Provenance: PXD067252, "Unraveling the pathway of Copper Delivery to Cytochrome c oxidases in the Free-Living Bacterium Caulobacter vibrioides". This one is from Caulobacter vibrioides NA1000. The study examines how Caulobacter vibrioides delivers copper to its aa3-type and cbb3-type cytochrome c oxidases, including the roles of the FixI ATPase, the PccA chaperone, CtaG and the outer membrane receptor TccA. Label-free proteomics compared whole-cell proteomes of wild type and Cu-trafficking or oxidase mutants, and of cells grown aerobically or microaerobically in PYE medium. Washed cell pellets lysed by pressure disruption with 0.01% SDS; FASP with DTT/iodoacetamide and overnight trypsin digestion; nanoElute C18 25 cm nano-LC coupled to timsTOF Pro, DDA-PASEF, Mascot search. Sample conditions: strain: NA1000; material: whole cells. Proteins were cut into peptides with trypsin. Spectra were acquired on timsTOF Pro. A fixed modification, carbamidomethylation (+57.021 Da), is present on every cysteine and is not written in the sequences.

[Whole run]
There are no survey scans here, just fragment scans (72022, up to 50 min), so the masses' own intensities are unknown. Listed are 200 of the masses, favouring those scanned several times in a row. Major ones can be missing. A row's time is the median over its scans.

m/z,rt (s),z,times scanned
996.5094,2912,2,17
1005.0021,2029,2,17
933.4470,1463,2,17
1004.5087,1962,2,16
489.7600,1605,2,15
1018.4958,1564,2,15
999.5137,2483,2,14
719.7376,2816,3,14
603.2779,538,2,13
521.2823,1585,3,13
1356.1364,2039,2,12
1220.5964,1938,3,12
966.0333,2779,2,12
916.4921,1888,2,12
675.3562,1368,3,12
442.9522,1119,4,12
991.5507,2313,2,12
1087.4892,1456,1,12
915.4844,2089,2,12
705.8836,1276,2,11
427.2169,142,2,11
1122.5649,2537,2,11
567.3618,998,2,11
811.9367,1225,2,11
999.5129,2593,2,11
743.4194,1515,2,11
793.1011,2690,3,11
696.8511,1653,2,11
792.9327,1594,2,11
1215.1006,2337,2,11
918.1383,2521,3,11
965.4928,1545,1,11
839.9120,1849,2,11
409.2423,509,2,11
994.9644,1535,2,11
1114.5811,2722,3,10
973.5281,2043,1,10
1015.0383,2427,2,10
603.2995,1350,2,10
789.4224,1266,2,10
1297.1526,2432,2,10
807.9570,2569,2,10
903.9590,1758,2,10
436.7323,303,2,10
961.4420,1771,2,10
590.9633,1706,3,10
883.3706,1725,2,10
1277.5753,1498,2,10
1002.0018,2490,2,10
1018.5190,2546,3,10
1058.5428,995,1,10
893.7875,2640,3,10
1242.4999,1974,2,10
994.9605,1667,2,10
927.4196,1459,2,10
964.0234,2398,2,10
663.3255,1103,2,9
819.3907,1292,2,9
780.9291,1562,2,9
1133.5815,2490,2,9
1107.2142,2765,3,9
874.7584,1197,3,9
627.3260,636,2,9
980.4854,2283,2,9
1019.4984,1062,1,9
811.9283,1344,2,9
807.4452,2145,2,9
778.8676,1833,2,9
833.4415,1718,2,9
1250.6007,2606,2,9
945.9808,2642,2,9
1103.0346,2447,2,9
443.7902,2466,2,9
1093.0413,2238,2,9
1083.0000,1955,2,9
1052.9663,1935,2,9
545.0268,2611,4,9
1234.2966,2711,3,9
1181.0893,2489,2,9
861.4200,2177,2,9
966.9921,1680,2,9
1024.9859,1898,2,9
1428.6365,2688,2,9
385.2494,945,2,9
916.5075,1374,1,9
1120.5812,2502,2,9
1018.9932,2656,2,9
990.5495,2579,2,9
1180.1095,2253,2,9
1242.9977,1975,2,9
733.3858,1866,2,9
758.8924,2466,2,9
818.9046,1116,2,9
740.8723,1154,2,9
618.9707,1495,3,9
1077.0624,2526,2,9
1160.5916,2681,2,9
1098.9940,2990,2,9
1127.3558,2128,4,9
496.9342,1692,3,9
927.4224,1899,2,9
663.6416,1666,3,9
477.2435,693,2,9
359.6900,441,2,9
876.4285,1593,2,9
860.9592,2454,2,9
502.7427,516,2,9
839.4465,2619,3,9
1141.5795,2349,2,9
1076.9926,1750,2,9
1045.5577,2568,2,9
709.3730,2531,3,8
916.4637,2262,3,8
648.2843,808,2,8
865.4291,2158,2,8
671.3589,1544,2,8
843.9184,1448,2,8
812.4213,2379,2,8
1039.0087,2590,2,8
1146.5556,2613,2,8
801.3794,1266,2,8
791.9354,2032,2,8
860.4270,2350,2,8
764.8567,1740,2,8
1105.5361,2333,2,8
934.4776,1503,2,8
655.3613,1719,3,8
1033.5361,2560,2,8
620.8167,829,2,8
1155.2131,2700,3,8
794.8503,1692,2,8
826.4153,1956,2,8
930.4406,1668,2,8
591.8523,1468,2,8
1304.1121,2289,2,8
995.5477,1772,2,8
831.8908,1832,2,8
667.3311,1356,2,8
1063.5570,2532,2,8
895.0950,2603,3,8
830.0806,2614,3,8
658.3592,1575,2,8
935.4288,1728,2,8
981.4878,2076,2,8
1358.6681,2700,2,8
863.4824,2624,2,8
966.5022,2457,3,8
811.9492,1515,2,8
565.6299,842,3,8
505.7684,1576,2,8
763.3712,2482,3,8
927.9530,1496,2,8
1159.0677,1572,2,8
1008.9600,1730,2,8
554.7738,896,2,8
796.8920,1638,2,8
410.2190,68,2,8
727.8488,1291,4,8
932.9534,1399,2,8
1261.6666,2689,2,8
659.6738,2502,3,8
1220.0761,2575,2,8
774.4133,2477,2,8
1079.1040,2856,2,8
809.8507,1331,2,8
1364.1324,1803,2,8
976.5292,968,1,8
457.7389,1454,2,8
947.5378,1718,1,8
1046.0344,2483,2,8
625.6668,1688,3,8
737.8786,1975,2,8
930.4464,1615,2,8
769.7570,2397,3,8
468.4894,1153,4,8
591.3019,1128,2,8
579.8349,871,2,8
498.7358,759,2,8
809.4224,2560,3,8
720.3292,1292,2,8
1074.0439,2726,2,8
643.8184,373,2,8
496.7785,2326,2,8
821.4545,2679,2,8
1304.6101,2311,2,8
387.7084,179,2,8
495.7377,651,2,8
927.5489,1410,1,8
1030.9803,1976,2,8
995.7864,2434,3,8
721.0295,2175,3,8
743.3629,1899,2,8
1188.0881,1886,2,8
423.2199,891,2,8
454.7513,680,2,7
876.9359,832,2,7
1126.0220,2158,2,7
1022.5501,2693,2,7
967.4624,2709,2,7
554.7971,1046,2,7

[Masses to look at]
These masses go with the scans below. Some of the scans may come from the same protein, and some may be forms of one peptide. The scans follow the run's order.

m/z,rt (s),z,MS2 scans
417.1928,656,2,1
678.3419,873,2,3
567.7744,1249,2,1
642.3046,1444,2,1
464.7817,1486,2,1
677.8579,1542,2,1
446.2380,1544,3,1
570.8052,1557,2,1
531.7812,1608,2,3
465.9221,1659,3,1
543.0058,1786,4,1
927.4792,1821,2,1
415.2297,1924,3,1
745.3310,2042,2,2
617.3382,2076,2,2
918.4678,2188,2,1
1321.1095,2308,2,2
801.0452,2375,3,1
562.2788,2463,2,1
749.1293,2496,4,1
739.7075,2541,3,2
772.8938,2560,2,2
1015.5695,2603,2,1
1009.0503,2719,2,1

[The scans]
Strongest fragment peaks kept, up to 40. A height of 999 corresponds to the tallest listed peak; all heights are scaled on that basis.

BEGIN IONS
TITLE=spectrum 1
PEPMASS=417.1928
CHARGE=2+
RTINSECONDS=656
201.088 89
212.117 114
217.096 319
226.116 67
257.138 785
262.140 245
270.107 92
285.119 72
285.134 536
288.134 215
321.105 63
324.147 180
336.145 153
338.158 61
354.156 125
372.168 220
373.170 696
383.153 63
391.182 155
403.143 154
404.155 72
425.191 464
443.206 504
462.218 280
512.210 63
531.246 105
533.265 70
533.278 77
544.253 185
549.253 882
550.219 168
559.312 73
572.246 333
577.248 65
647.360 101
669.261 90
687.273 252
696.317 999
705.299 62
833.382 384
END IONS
Peptide call: HFSAEDK, probability 99%
Source protein: Transposase (CCNA_00661, A0A0H3C6B3)
What each peak is: [(201.09, "internal AE"), (257.14, "a2"), (262.14, "y2"), (285.13, "b2"), (354.16, "b3-H2O"), (372.17, "b3"), (373.17, "y3-H2O"), (391.18, "y3"), (403.14, "internal SAED"), (425.19, "b4-H2O"), (443.21, "b4"), (462.22, "y4"), (531.25, "y5-H2O"), (544.25, "a5"), (549.25, "y5"), (572.25, "b5"), (669.26, "b6-H2O"), (687.27, "b6"), (696.32, "y6"), (833.38, "precursor")]

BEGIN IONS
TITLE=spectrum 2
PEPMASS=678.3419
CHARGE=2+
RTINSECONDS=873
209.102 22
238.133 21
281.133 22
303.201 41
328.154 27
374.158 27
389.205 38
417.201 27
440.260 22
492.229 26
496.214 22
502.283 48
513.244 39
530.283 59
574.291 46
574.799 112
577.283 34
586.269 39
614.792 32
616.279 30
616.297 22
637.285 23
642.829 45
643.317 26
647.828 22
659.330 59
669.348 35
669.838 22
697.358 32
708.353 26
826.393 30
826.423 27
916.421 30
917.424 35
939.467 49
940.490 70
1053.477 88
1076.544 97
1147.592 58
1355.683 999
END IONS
Peptide call: AHAHLEAGEHVGK, probability 99%
Source protein: NAD(P)H quinone oxidoreductase, PIG3 family (CCNA_03402, A0A0H3CBI0)
What each peak is: [(209.10, "b2"), (303.20, "y3"), (389.21, "a4"), (417.20, "b4"), (440.26, "y4"), (502.28, "a5"), (530.28, "b5"), (574.29, "y11++"), (642.83, "y12++"), (659.33, "b6"), (669.35, "precursor-H2O++"), (669.84, "precursor-NH3++"), (697.36, "y7"), (826.39, "y8"), (916.42, "b9"), (917.42, "b9 isotope"), (1053.48, "b10"), (1076.54, "y10"), (1147.59, "y11"), (1355.68, "precursor")]

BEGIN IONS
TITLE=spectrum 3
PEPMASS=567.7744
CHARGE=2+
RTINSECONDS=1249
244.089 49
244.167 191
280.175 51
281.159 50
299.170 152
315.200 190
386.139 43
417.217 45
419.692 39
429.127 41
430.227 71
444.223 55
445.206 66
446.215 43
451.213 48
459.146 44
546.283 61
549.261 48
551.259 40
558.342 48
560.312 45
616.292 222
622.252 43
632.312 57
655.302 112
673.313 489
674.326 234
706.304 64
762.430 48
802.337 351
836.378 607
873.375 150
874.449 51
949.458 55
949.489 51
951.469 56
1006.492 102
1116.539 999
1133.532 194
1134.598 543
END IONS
Peptide call: QGLYGGEDAPK, probability 99%
Source protein: Protein ImuB (imuB, B8H428)
What each peak is: [(244.17, "y2"), (281.16, "b3-H2O"), (299.17, "b3"), (315.20, "y3"), (430.23, "y4"), (444.22, "b4-H2O"), (445.21, "b4-NH3"), (616.29, "y6"), (655.30, "y7-H2O"), (673.31, "y7"), (802.34, "b8-H2O"), (836.38, "y8"), (873.38, "b9-H2O"), (949.46, "y9"), (1006.49, "y10")]

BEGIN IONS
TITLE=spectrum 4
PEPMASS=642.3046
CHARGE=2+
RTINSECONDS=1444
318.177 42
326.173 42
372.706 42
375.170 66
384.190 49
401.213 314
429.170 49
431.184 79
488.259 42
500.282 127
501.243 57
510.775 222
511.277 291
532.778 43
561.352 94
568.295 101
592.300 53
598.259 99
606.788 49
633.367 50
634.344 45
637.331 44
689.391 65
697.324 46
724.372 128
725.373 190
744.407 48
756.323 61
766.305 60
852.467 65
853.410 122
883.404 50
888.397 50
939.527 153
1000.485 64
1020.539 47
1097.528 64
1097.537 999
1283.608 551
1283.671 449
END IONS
Peptide call: ADPFESHVPER, probability 99%
Source protein: Protein ImuB (imuB, B8H428)
What each peak is: [(326.17, "internal VPE"), (384.19, "y3-NH3"), (401.21, "y3"), (431.18, "b4"), (500.28, "y4"), (598.26, "internal PFESH"), (606.79, "y10++"), (637.33, "y5"), (724.37, "y6"), (766.31, "b7-H2O"), (853.41, "y7"), (883.40, "b8"), (1000.49, "y8"), (1097.54, "y9")]

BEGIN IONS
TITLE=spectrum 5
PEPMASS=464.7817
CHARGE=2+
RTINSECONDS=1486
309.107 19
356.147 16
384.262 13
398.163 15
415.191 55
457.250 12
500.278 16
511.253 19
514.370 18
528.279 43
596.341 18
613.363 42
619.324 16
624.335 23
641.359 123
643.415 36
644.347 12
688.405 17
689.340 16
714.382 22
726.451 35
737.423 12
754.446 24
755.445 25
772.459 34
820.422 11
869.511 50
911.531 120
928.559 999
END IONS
Peptide call: REELLLR, probability 99%
Source protein: Zinc dependent phospholipase C/S1-P1 nuclease-family protein (CCNA_01183, A0A0H3C6P5)
What each peak is: [(384.26, "y3-NH3"), (398.16, "b3-NH3"), (415.19, "b3"), (511.25, "b4-NH3"), (514.37, "y4"), (528.28, "b4"), (613.36, "a5"), (624.34, "b5-NH3"), (641.36, "b5"), (643.42, "y5"), (726.45, "a6"), (737.42, "b6-NH3"), (754.45, "b6"), (772.46, "y6"), (928.56, "precursor")]

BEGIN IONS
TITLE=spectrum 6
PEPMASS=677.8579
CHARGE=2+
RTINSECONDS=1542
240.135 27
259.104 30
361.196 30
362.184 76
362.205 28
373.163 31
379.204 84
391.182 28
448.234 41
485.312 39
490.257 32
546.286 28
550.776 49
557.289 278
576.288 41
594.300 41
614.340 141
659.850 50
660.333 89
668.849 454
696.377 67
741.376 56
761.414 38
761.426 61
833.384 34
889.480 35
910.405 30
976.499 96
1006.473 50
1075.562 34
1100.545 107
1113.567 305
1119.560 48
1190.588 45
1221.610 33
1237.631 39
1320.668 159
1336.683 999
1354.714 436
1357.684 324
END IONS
Peptide call: QIHSQFEGPLAK, probability 99%
Source protein: Zinc dependent phospholipase C/S1-P1 nuclease-family protein (CCNA_01183, A0A0H3C6P5)
What each peak is: [(361.20, "b3-H2O"), (362.18, "b3-NH3"), (379.20, "b3"), (448.23, "b4-H2O"), (485.31, "y5"), (557.29, "y10++"), (576.29, "b5-H2O"), (594.30, "b5"), (614.34, "y6"), (668.85, "precursor-H2O++"), (741.38, "b6"), (761.41, "y7"), (889.48, "y8"), (910.41, "b8-NH3"), (976.50, "y9"), (1006.47, "b9-H2O"), (1113.57, "y10"), (1119.56, "b10-H2O"), (1190.59, "b11-H2O"), (1354.71, "precursor")]

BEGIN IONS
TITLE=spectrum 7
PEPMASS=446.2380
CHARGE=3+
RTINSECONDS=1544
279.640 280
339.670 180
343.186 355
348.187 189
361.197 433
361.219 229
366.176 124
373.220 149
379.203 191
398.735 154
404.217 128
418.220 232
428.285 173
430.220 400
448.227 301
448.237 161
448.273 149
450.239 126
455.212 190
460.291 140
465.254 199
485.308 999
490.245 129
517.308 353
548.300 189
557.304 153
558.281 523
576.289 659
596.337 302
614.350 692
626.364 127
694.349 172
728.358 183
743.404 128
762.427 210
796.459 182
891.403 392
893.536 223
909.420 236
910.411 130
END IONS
Relative to scan 6, the neutral mass is about 18.01 Da lighter. Shared peaks include scan 6's b3, y5 and y6. Shifted by that mass: scan 6's b5 to 576.29.
Peptide call: QIHS[Dehydrated]QFEGPLAK, probability 75%
Source protein: Zinc dependent phospholipase C/S1-P1 nuclease-family protein (CCNA_01183, A0A0H3C6P5), if the peptide is right
What each peak is: [(279.64, "b5-H2O++"), (361.20, "b3-H2O"), (379.20, "b3"), (428.29, "y4"), (430.22, "b4-H2O"), (448.23, "b4"), (455.21, "b8++"), (485.31, "y5"), (558.28, "b5-H2O"), (576.29, "b5"), (596.34, "y6-H2O"), (614.35, "y6"), (743.40, "y7-H2O"), (891.40, "b8-H2O"), (909.42, "b8")]

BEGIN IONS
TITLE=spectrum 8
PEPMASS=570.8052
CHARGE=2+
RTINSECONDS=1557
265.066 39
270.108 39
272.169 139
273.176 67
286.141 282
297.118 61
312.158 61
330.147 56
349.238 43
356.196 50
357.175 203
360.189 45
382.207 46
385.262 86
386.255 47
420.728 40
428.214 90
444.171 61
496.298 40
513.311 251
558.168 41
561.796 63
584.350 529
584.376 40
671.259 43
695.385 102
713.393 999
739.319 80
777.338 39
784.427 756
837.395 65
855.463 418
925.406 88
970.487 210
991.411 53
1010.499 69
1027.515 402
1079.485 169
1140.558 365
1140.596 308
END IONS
Peptide call: LGDAAEAQLPR, probability 99%
Source protein: Protein ImuB (imuB, B8H428)
What each peak is: [(272.17, "y2"), (286.14, "b3"), (357.18, "b4"), (428.21, "b5"), (513.31, "y4"), (561.80, "precursor-H2O++"), (584.35, "y5"), (695.39, "y6-H2O"), (713.39, "y6"), (739.32, "b8-NH3"), (784.43, "y7"), (855.46, "y8"), (970.49, "y9"), (1010.50, "y10-NH3"), (1027.52, "y10"), (1140.60, "precursor")]

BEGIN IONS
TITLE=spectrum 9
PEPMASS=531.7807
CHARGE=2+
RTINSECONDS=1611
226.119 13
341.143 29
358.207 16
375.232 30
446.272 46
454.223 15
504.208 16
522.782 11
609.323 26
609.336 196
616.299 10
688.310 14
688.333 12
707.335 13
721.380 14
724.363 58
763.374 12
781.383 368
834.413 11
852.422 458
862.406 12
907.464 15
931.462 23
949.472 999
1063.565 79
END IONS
Peptide call: LPAGDYALSR, probability 99%
Source protein: Leucyl aminopeptidase (CCNA_03032, A0A0H3CDR6)
What each peak is: [(226.12, "internal PAG"), (341.14, "internal PAGD"), (358.21, "y3-NH3"), (375.23, "y3"), (446.27, "y4"), (504.21, "internal PAGDY"), (522.78, "precursor-H2O++"), (609.34, "y5"), (688.33, "b7"), (707.34, "y6-NH3"), (724.36, "y6"), (763.37, "y7-H2O"), (781.38, "y7"), (834.41, "y8-H2O"), (852.42, "y8"), (931.46, "y9-H2O"), (949.47, "y9")]

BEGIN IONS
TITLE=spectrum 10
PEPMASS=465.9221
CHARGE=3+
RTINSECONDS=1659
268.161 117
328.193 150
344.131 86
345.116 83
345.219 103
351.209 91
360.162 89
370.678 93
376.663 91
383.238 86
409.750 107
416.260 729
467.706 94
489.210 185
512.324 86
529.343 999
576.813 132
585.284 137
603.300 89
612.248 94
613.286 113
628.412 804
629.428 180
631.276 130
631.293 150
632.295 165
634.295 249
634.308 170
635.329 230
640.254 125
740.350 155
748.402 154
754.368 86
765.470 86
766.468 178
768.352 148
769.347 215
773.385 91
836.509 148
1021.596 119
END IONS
Peptide call: KDMGGAAHVLALGR, probability 99%
Source protein: Leucyl aminopeptidase (CCNA_03032, A0A0H3CDR6)
What each peak is: [(328.19, "y3-NH3"), (345.22, "y3"), (383.24, "y7++"), (416.26, "y4"), (489.21, "b5"), (512.32, "y5-NH3"), (529.34, "y5"), (576.81, "y12++"), (628.41, "y6"), (631.29, "b7"), (740.35, "a8"), (765.47, "y7"), (768.35, "b8"), (836.51, "y8"), (1021.60, "y11")]

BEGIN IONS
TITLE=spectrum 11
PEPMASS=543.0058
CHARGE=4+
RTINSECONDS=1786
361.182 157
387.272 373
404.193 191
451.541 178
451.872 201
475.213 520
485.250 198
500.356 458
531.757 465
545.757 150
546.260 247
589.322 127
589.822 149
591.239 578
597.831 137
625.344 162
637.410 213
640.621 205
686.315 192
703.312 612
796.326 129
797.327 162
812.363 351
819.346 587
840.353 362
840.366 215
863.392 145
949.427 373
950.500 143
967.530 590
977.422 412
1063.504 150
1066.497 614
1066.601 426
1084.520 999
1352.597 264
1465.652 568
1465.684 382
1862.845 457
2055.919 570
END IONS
Peptide call: IHGTDRDSAHFLDLDDEGR, probability 90%
Source protein: Zinc dependent phospholipase C/S1-P1 nuclease-family protein (CCNA_01183, A0A0H3C6P5)
What each peak is: [(361.18, "y3"), (545.76, "b10++"), (591.24, "y5"), (686.32, "y6-H2O"), (819.35, "y7"), (1465.68, "b13"), (2055.92, "y18")]

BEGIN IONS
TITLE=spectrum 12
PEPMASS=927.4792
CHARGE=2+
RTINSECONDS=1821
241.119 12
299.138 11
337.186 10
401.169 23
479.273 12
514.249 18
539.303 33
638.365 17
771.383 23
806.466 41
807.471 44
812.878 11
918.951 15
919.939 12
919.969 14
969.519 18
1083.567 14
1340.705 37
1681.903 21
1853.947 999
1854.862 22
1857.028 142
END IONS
Peptide call: GDDLLKENYPAVHAVGR, probability 99%
Source protein: Leucyl aminopeptidase (CCNA_03032, A0A0H3CDR6)
What each peak is: [(401.17, "b4"), (514.25, "b5"), (539.30, "y5"), (638.37, "y6"), (771.38, "b7"), (806.47, "y8"), (918.95, "precursor-NH3++"), (969.52, "y9"), (1083.57, "y10"), (1340.71, "y12"), (1681.90, "y15"), (1853.95, "precursor")]

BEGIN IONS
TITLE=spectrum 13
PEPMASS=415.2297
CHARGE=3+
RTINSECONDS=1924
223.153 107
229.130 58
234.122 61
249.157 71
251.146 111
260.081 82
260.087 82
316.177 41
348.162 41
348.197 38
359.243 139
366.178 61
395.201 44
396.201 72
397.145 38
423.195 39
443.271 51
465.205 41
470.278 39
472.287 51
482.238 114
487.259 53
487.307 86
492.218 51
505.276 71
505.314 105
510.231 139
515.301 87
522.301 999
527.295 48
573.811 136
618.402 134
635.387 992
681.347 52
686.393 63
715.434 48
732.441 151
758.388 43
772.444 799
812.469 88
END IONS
Peptide call: VSGDLHLYIAR, probability 99%
Source protein: TonB-dependent receptor (CCNA_00214, A0A0H3C421)
What each peak is: [(229.13, "y2-NH3"), (260.09, "internal SGD"), (359.24, "y3"), (366.18, "internal DLH"), (423.20, "internal GDLH"), (443.27, "y7++"), (505.28, "y4-NH3"), (522.30, "y4"), (527.30, "internal LHLY"), (635.39, "y5"), (772.44, "y6")]

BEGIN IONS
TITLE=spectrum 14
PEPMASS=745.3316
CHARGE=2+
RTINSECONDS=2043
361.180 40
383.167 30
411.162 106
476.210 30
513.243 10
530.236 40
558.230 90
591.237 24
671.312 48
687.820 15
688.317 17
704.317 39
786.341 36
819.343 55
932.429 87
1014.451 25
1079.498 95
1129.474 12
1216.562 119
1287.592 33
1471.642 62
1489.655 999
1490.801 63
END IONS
Compared with scan 11, this peptide measures about 679.35 Da lighter. Recurring here: scan 11's y3, y5 and y7. Shifted by that mass: scan 11's b13 to 786.34 (b7 here).
Peptide call: DSAHFLDLDDEGR, probability 99%
Source protein: Zinc dependent phospholipase C/S1-P1 nuclease-family protein (CCNA_01183, A0A0H3C6P5)
What each peak is: [(361.18, "y3"), (383.17, "a4"), (411.16, "b4"), (476.21, "y4"), (513.24, "internal HFLD"), (530.24, "a5"), (558.23, "b5"), (591.24, "y5"), (671.31, "b6"), (687.82, "y12++"), (688.32, "y12++ isotope"), (704.32, "y6"), (786.34, "b7"), (819.34, "y7"), (932.43, "y8"), (1014.45, "b9"), (1079.50, "y9"), (1129.47, "b10"), (1216.56, "y10"), (1287.59, "y11"), (1489.66, "precursor")]

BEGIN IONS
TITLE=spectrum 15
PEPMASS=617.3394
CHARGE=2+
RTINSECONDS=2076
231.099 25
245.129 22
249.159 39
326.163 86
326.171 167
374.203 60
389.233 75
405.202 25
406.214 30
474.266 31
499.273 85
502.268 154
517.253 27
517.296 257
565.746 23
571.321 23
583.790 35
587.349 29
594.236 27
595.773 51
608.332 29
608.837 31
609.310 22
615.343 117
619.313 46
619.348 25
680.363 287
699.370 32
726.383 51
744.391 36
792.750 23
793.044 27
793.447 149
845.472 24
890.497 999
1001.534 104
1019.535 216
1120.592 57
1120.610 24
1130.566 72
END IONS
Peptide call: LTEPLYQLEK, probability 99%
Source protein: Zinc dependent phospholipase C/S1-P1 nuclease-family protein (CCNA_01183, A0A0H3C6P5)
What each peak is: [(231.10, "internal TE"), (326.17, "b3-H2O"), (389.23, "y3"), (502.27, "internal PLYQ"), (517.30, "y4"), (608.33, "precursor-H2O++"), (608.84, "precursor-NH3++"), (680.36, "y5"), (699.37, "b6-H2O"), (744.39, "internal PLYQLE"), (793.45, "y6"), (890.50, "y7"), (1001.53, "y8-H2O"), (1019.54, "y8"), (1120.59, "y9")]

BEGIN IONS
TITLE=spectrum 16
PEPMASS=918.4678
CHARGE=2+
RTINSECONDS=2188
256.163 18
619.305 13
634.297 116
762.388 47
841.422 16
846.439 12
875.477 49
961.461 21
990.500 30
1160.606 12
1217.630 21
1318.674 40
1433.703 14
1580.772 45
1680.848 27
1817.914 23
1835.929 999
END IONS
Peptide call: GVVFDTGGLDIKPSAGM[Oxidation]R, probability 80%; else GVVFDTGGLDIKPSSGMR, probability 10%
More than one sequence is compatible with the scan.
What each peak is (best match): [(256.16, "b3"), (619.31, "b6"), (634.30, "y6"), (762.39, "y7"), (846.44, "b9"), (875.48, "y8"), (961.46, "b10"), (990.50, "y9"), (1160.61, "y11"), (1217.63, "y12"), (1318.67, "y13"), (1433.70, "y14"), (1580.77, "y15"), (1835.93, "precursor")]

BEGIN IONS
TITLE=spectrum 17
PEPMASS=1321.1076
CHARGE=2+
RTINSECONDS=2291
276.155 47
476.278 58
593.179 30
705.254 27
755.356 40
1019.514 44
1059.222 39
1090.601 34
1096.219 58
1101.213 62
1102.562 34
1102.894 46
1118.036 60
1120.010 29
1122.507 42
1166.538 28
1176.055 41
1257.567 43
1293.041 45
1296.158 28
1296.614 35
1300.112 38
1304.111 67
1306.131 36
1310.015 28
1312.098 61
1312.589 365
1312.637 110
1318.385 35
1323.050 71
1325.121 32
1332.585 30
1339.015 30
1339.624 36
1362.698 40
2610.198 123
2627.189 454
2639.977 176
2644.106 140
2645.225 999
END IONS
Peptide call: unassigned

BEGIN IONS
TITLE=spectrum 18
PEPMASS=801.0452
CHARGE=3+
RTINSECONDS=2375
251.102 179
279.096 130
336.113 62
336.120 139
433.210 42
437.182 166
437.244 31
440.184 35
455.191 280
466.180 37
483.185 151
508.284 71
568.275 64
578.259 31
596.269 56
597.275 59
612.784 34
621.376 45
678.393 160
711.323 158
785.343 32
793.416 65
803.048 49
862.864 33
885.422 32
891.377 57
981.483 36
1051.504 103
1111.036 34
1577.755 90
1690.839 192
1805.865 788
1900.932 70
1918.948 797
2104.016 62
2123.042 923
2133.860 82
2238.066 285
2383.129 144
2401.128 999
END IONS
Peptide call: YDGFIDLRPTGDEEDGLAVYR, probability 99%
Source protein: TonB-dependent receptor (CCNA_00214, A0A0H3C421)
What each peak is: [(251.10, "a2"), (279.10, "b2"), (336.12, "b3"), (433.21, "internal DGFI"), (437.24, "y3"), (455.19, "a4"), (483.19, "b4"), (508.28, "y4"), (568.28, "a5"), (578.26, "b5-H2O"), (596.27, "b5"), (621.38, "y5"), (678.39, "y6"), (711.32, "y13++"), (793.42, "y7"), (1051.50, "y9"), (1111.04, "y20-NH3++"), (1577.76, "y14"), (1690.84, "y15"), (1805.87, "y16"), (1900.93, "y17-H2O"), (1918.95, "y17"), (2123.04, "y19"), (2238.07, "y20"), (2401.13, "precursor")]

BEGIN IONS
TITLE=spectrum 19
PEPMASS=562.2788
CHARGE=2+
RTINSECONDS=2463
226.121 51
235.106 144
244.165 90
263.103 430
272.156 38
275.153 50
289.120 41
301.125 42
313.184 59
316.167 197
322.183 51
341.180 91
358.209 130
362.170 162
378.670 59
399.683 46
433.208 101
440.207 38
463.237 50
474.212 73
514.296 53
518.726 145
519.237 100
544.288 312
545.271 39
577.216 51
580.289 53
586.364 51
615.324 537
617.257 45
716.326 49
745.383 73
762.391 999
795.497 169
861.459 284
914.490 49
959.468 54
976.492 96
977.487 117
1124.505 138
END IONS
Peptide call: FDVFAWNPK, probability 99%
Source protein: Leucyl aminopeptidase (CCNA_03032, A0A0H3CDR6)
What each peak is: [(235.11, "a2"), (244.17, "y2"), (263.10, "b2"), (341.18, "y3-NH3"), (358.21, "y3"), (362.17, "b3"), (433.21, "internal DVFA"), (519.24, "internal FAWN"), (544.29, "y4"), (615.32, "y5"), (762.39, "y6"), (861.46, "y7"), (959.47, "y8-NH3"), (976.49, "y8"), (977.49, "y8 isotope")]

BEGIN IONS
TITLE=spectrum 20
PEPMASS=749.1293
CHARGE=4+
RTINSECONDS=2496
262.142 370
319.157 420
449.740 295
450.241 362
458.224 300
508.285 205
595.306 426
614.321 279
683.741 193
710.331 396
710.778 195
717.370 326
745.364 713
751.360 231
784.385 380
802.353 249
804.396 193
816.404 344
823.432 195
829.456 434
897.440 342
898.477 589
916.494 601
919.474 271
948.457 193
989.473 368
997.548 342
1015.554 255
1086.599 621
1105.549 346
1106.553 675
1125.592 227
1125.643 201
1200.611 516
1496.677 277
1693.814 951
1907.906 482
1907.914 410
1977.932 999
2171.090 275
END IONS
Peptide call: IGYRPEISVADVESGKADPWLDLYGKD, probability 90%
Source protein: Zinc dependent phospholipase C/S1-P1 nuclease-family protein (CCNA_01183, A0A0H3C6P5)
What each peak is: [(262.14, "y2"), (319.16, "y3"), (449.74, "b8-H2O++"), (450.24, "b8-NH3++"), (508.29, "b9++"), (595.31, "y5"), (710.33, "y6"), (823.43, "y7"), (829.46, "b7"), (898.48, "b8-H2O"), (916.49, "b8"), (997.55, "b9-H2O"), (1015.55, "b9"), (1086.60, "b10"), (1106.55, "y9"), (1693.81, "y15"), (1907.91, "y17"), (2171.09, "b20")]

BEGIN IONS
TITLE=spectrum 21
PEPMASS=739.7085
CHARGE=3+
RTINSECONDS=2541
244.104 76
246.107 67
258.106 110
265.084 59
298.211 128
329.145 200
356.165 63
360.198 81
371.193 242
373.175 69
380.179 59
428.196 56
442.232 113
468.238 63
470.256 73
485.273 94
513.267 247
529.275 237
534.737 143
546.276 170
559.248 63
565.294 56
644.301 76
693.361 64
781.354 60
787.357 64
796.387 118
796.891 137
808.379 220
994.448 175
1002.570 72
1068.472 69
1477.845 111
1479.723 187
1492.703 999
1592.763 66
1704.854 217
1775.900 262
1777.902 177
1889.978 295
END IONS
Peptide call: AADALALVPDLVTADHDPAADR, probability 90%
Source protein: Protein ImuB (imuB, B8H428)
What each peak is: [(258.11, "b3"), (298.21, "internal LAL"), (329.15, "b4"), (371.19, "internal ADAL"), (442.23, "b5"), (485.27, "a6"), (513.27, "b6"), (529.28, "y5"), (534.74, "y10++"), (644.30, "y6"), (781.35, "y7"), (796.39, "y15++"), (796.89, "y15++ isotope"), (1068.47, "y10"), (1492.70, "y14"), (1704.85, "y16"), (1775.90, "y17")]

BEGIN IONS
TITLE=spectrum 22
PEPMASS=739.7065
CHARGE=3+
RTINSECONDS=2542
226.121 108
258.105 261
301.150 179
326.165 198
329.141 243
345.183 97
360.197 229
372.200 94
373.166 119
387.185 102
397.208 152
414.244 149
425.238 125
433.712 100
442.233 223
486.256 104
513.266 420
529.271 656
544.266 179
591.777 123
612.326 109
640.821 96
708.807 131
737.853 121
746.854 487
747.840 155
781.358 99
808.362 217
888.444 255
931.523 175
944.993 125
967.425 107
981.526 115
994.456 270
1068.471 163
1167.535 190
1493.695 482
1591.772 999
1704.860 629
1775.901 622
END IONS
The same precursor as scan 21 and at about the same time. The peaks in common include that scan's b4, b5, b6, y5, y7, y10, y16 and y17.
Peptide call: AADALALVPDLVTADHDPAADR, probability 99%
Source protein: Protein ImuB (imuB, B8H428)
What each peak is: [(258.11, "b3"), (301.15, "a4"), (329.14, "b4"), (387.19, "internal VTAD"), (425.24, "internal LVPD"), (442.23, "b5"), (513.27, "b6"), (529.27, "y5"), (640.82, "y12++"), (737.85, "y14-H2O++"), (746.85, "y14++"), (781.36, "y7"), (888.44, "y17++"), (944.99, "y18++"), (967.43, "y9"), (1068.47, "y10"), (1167.54, "y11"), (1591.77, "y15"), (1704.86, "y16"), (1775.90, "y17")]

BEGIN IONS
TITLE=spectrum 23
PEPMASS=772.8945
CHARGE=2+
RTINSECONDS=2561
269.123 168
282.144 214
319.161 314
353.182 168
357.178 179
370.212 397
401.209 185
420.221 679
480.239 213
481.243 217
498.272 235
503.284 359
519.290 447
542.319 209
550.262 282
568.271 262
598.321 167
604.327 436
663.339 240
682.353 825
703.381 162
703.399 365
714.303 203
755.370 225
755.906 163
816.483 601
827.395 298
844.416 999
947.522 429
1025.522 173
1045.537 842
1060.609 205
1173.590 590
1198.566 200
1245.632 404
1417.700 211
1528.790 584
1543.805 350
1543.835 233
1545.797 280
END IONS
Peptide call: EGIAQSLYYVWSK isolated at M+1, probability 90%
Source protein: Transposase (CCNA_00661, A0A0H3C6B3)
What each peak is: [(282.14, "b3-H2O"), (353.18, "b4-H2O"), (420.22, "y3"), (481.24, "b5-H2O"), (519.29, "y4"), (568.27, "b6-H2O"), (682.35, "y5"), (844.42, "b8-H2O"), (1045.54, "y8"), (1173.59, "y9")]

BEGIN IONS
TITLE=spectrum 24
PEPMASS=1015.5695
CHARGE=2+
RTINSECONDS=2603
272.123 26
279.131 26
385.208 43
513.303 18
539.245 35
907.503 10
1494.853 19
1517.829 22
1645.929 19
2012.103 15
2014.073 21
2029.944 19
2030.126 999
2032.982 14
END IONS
Peptide call: AAELKPALTLDFATLTGAAR, probability 60%
Source protein: Leucyl aminopeptidase (CCNA_03032, A0A0H3CDR6), if the peptide is right
What each peak is: [(272.12, "b3"), (385.21, "b4"), (513.30, "b5"), (907.50, "y9"), (1517.83, "y15"), (1645.93, "y16"), (2030.13, "precursor")]

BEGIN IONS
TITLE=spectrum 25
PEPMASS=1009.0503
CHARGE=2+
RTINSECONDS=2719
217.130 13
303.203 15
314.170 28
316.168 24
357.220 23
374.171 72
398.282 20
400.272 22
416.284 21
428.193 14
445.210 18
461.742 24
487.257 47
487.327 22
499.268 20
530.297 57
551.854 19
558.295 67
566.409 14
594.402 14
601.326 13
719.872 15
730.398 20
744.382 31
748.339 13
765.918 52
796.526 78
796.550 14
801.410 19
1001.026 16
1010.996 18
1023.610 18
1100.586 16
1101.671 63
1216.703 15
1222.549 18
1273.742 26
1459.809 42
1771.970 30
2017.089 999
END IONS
Peptide call: MIEIAWGDPAHPVLALVGK, probability 99%
Source protein: Leucyl aminopeptidase (CCNA_03032, A0A0H3CDR6)
What each peak is: [(303.20, "y3"), (314.17, "internal EIA"), (374.17, "b3"), (416.28, "y4"), (487.26, "b4"), (487.33, "y5"), (530.30, "a5"), (558.30, "b5"), (730.40, "y14++"), (744.38, "b6"), (765.92, "y15++"), (796.53, "y8"), (801.41, "b7"), (1101.67, "y11"), (1216.70, "y12"), (1273.74, "y13"), (1459.81, "y14"), (2017.09, "precursor")]

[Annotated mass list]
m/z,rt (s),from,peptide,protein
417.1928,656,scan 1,HFSAEDK,Transposase (A0A0H3C6B3)
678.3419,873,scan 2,AHAHLEAGEHVGK,"NAD(P)H quinone oxidoreductase, PIG3 family (A0A0H3CBI0)"
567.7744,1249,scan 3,QGLYGGEDAPK,imuB
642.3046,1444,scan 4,ADPFESHVPER,imuB
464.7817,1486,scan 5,REELLLR,Zinc dependent phospholipase C/S1-P1 nuclease-family protein (A0A0H3C6P5)
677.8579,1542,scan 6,QIHSQFEGPLAK,Zinc dependent phospholipase C/S1-P1 nuclease-family protein (A0A0H3C6P5)
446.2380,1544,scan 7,QIHS[Dehydrated]QFEGPLAK (uncertain),"Zinc dependent phospholipase C/S1-P1 nuclease-family protein (A0A0H3C6P5), if the peptide is right"
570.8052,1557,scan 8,LGDAAEAQLPR,imuB
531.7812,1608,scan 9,LPAGDYALSR,Leucyl aminopeptidase (A0A0H3CDR6)
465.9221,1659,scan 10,KDMGGAAHVLALGR,Leucyl aminopeptidase (A0A0H3CDR6)
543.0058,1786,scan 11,IHGTDRDSAHFLDLDDEGR,Zinc dependent phospholipase C/S1-P1 nuclease-family protein (A0A0H3C6P5)
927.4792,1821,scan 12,GDDLLKENYPAVHAVGR,Leucyl aminopeptidase (A0A0H3CDR6)
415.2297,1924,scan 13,VSGDLHLYIAR,TonB-dependent receptor (A0A0H3C421)
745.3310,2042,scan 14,DSAHFLDLDDEGR,Zinc dependent phospholipase C/S1-P1 nuclease-family protein (A0A0H3C6P5)
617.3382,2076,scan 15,LTEPLYQLEK,Zinc dependent phospholipase C/S1-P1 nuclease-family protein (A0A0H3C6P5)
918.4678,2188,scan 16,GVVFDTGGLDIKPSAGM[Oxidation]R (uncertain),-
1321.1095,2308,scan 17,unknown,-
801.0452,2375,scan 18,YDGFIDLRPTGDEEDGLAVYR,TonB-dependent receptor (A0A0H3C421)
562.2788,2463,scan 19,FDVFAWNPK,Leucyl aminopeptidase (A0A0H3CDR6)
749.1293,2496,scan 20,IGYRPEISVADVESGKADPWLDLYGKD,Zinc dependent phospholipase C/S1-P1 nuclease-family protein (A0A0H3C6P5)
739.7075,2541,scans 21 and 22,AADALALVPDLVTADHDPAADR,imuB
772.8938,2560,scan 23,EGIAQSLYYVWSK isolated at M+1,Transposase (A0A0H3C6B3)
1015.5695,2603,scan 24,AAELKPALTLDFATLTGAAR (uncertain),"Leucyl aminopeptidase (A0A0H3CDR6), if the peptide is right"
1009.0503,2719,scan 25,MIEIAWGDPAHPVLALVGK,Leucyl aminopeptidase (A0A0H3CDR6)

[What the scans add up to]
- Scans 1 and 23: 2 peptides of Transposase (CCNA_00661, A0A0H3C6B3). These scans cover residues 46-52 and 73-85 of its 144 residues.
- Scans 3, 4, 8, 21 and 22: 4 peptides of Protein ImuB (imuB, B8H428). These scans cover residues 9-30, 130-140, 326-336 and 440-450 of its 458 residues.
- Scans 5, 6, 11, 14, 15 and 20: 6 peptides of Zinc dependent phospholipase C/S1-P1 nuclease-family protein (CCNA_01183, A0A0H3C6P5). These scans cover residues 75-93, 173-179, 218-229, 265-274 and 316-342 of its 342 residues. Scan 7 may belong here too.
- Scans 9, 10, 12, 19 and 25: 5 peptides of Leucyl aminopeptidase (CCNA_03032, A0A0H3CDR6). These scans cover residues 88-97, 188-204, 214-232, 254-267 and 431-439 of its 466 residues. Scan 24 may belong here too.
- Scans 13 and 18: 2 peptides of TonB-dependent receptor (CCNA_00214, A0A0H3C421). These scans cover residues 504-535 of its 681 residues.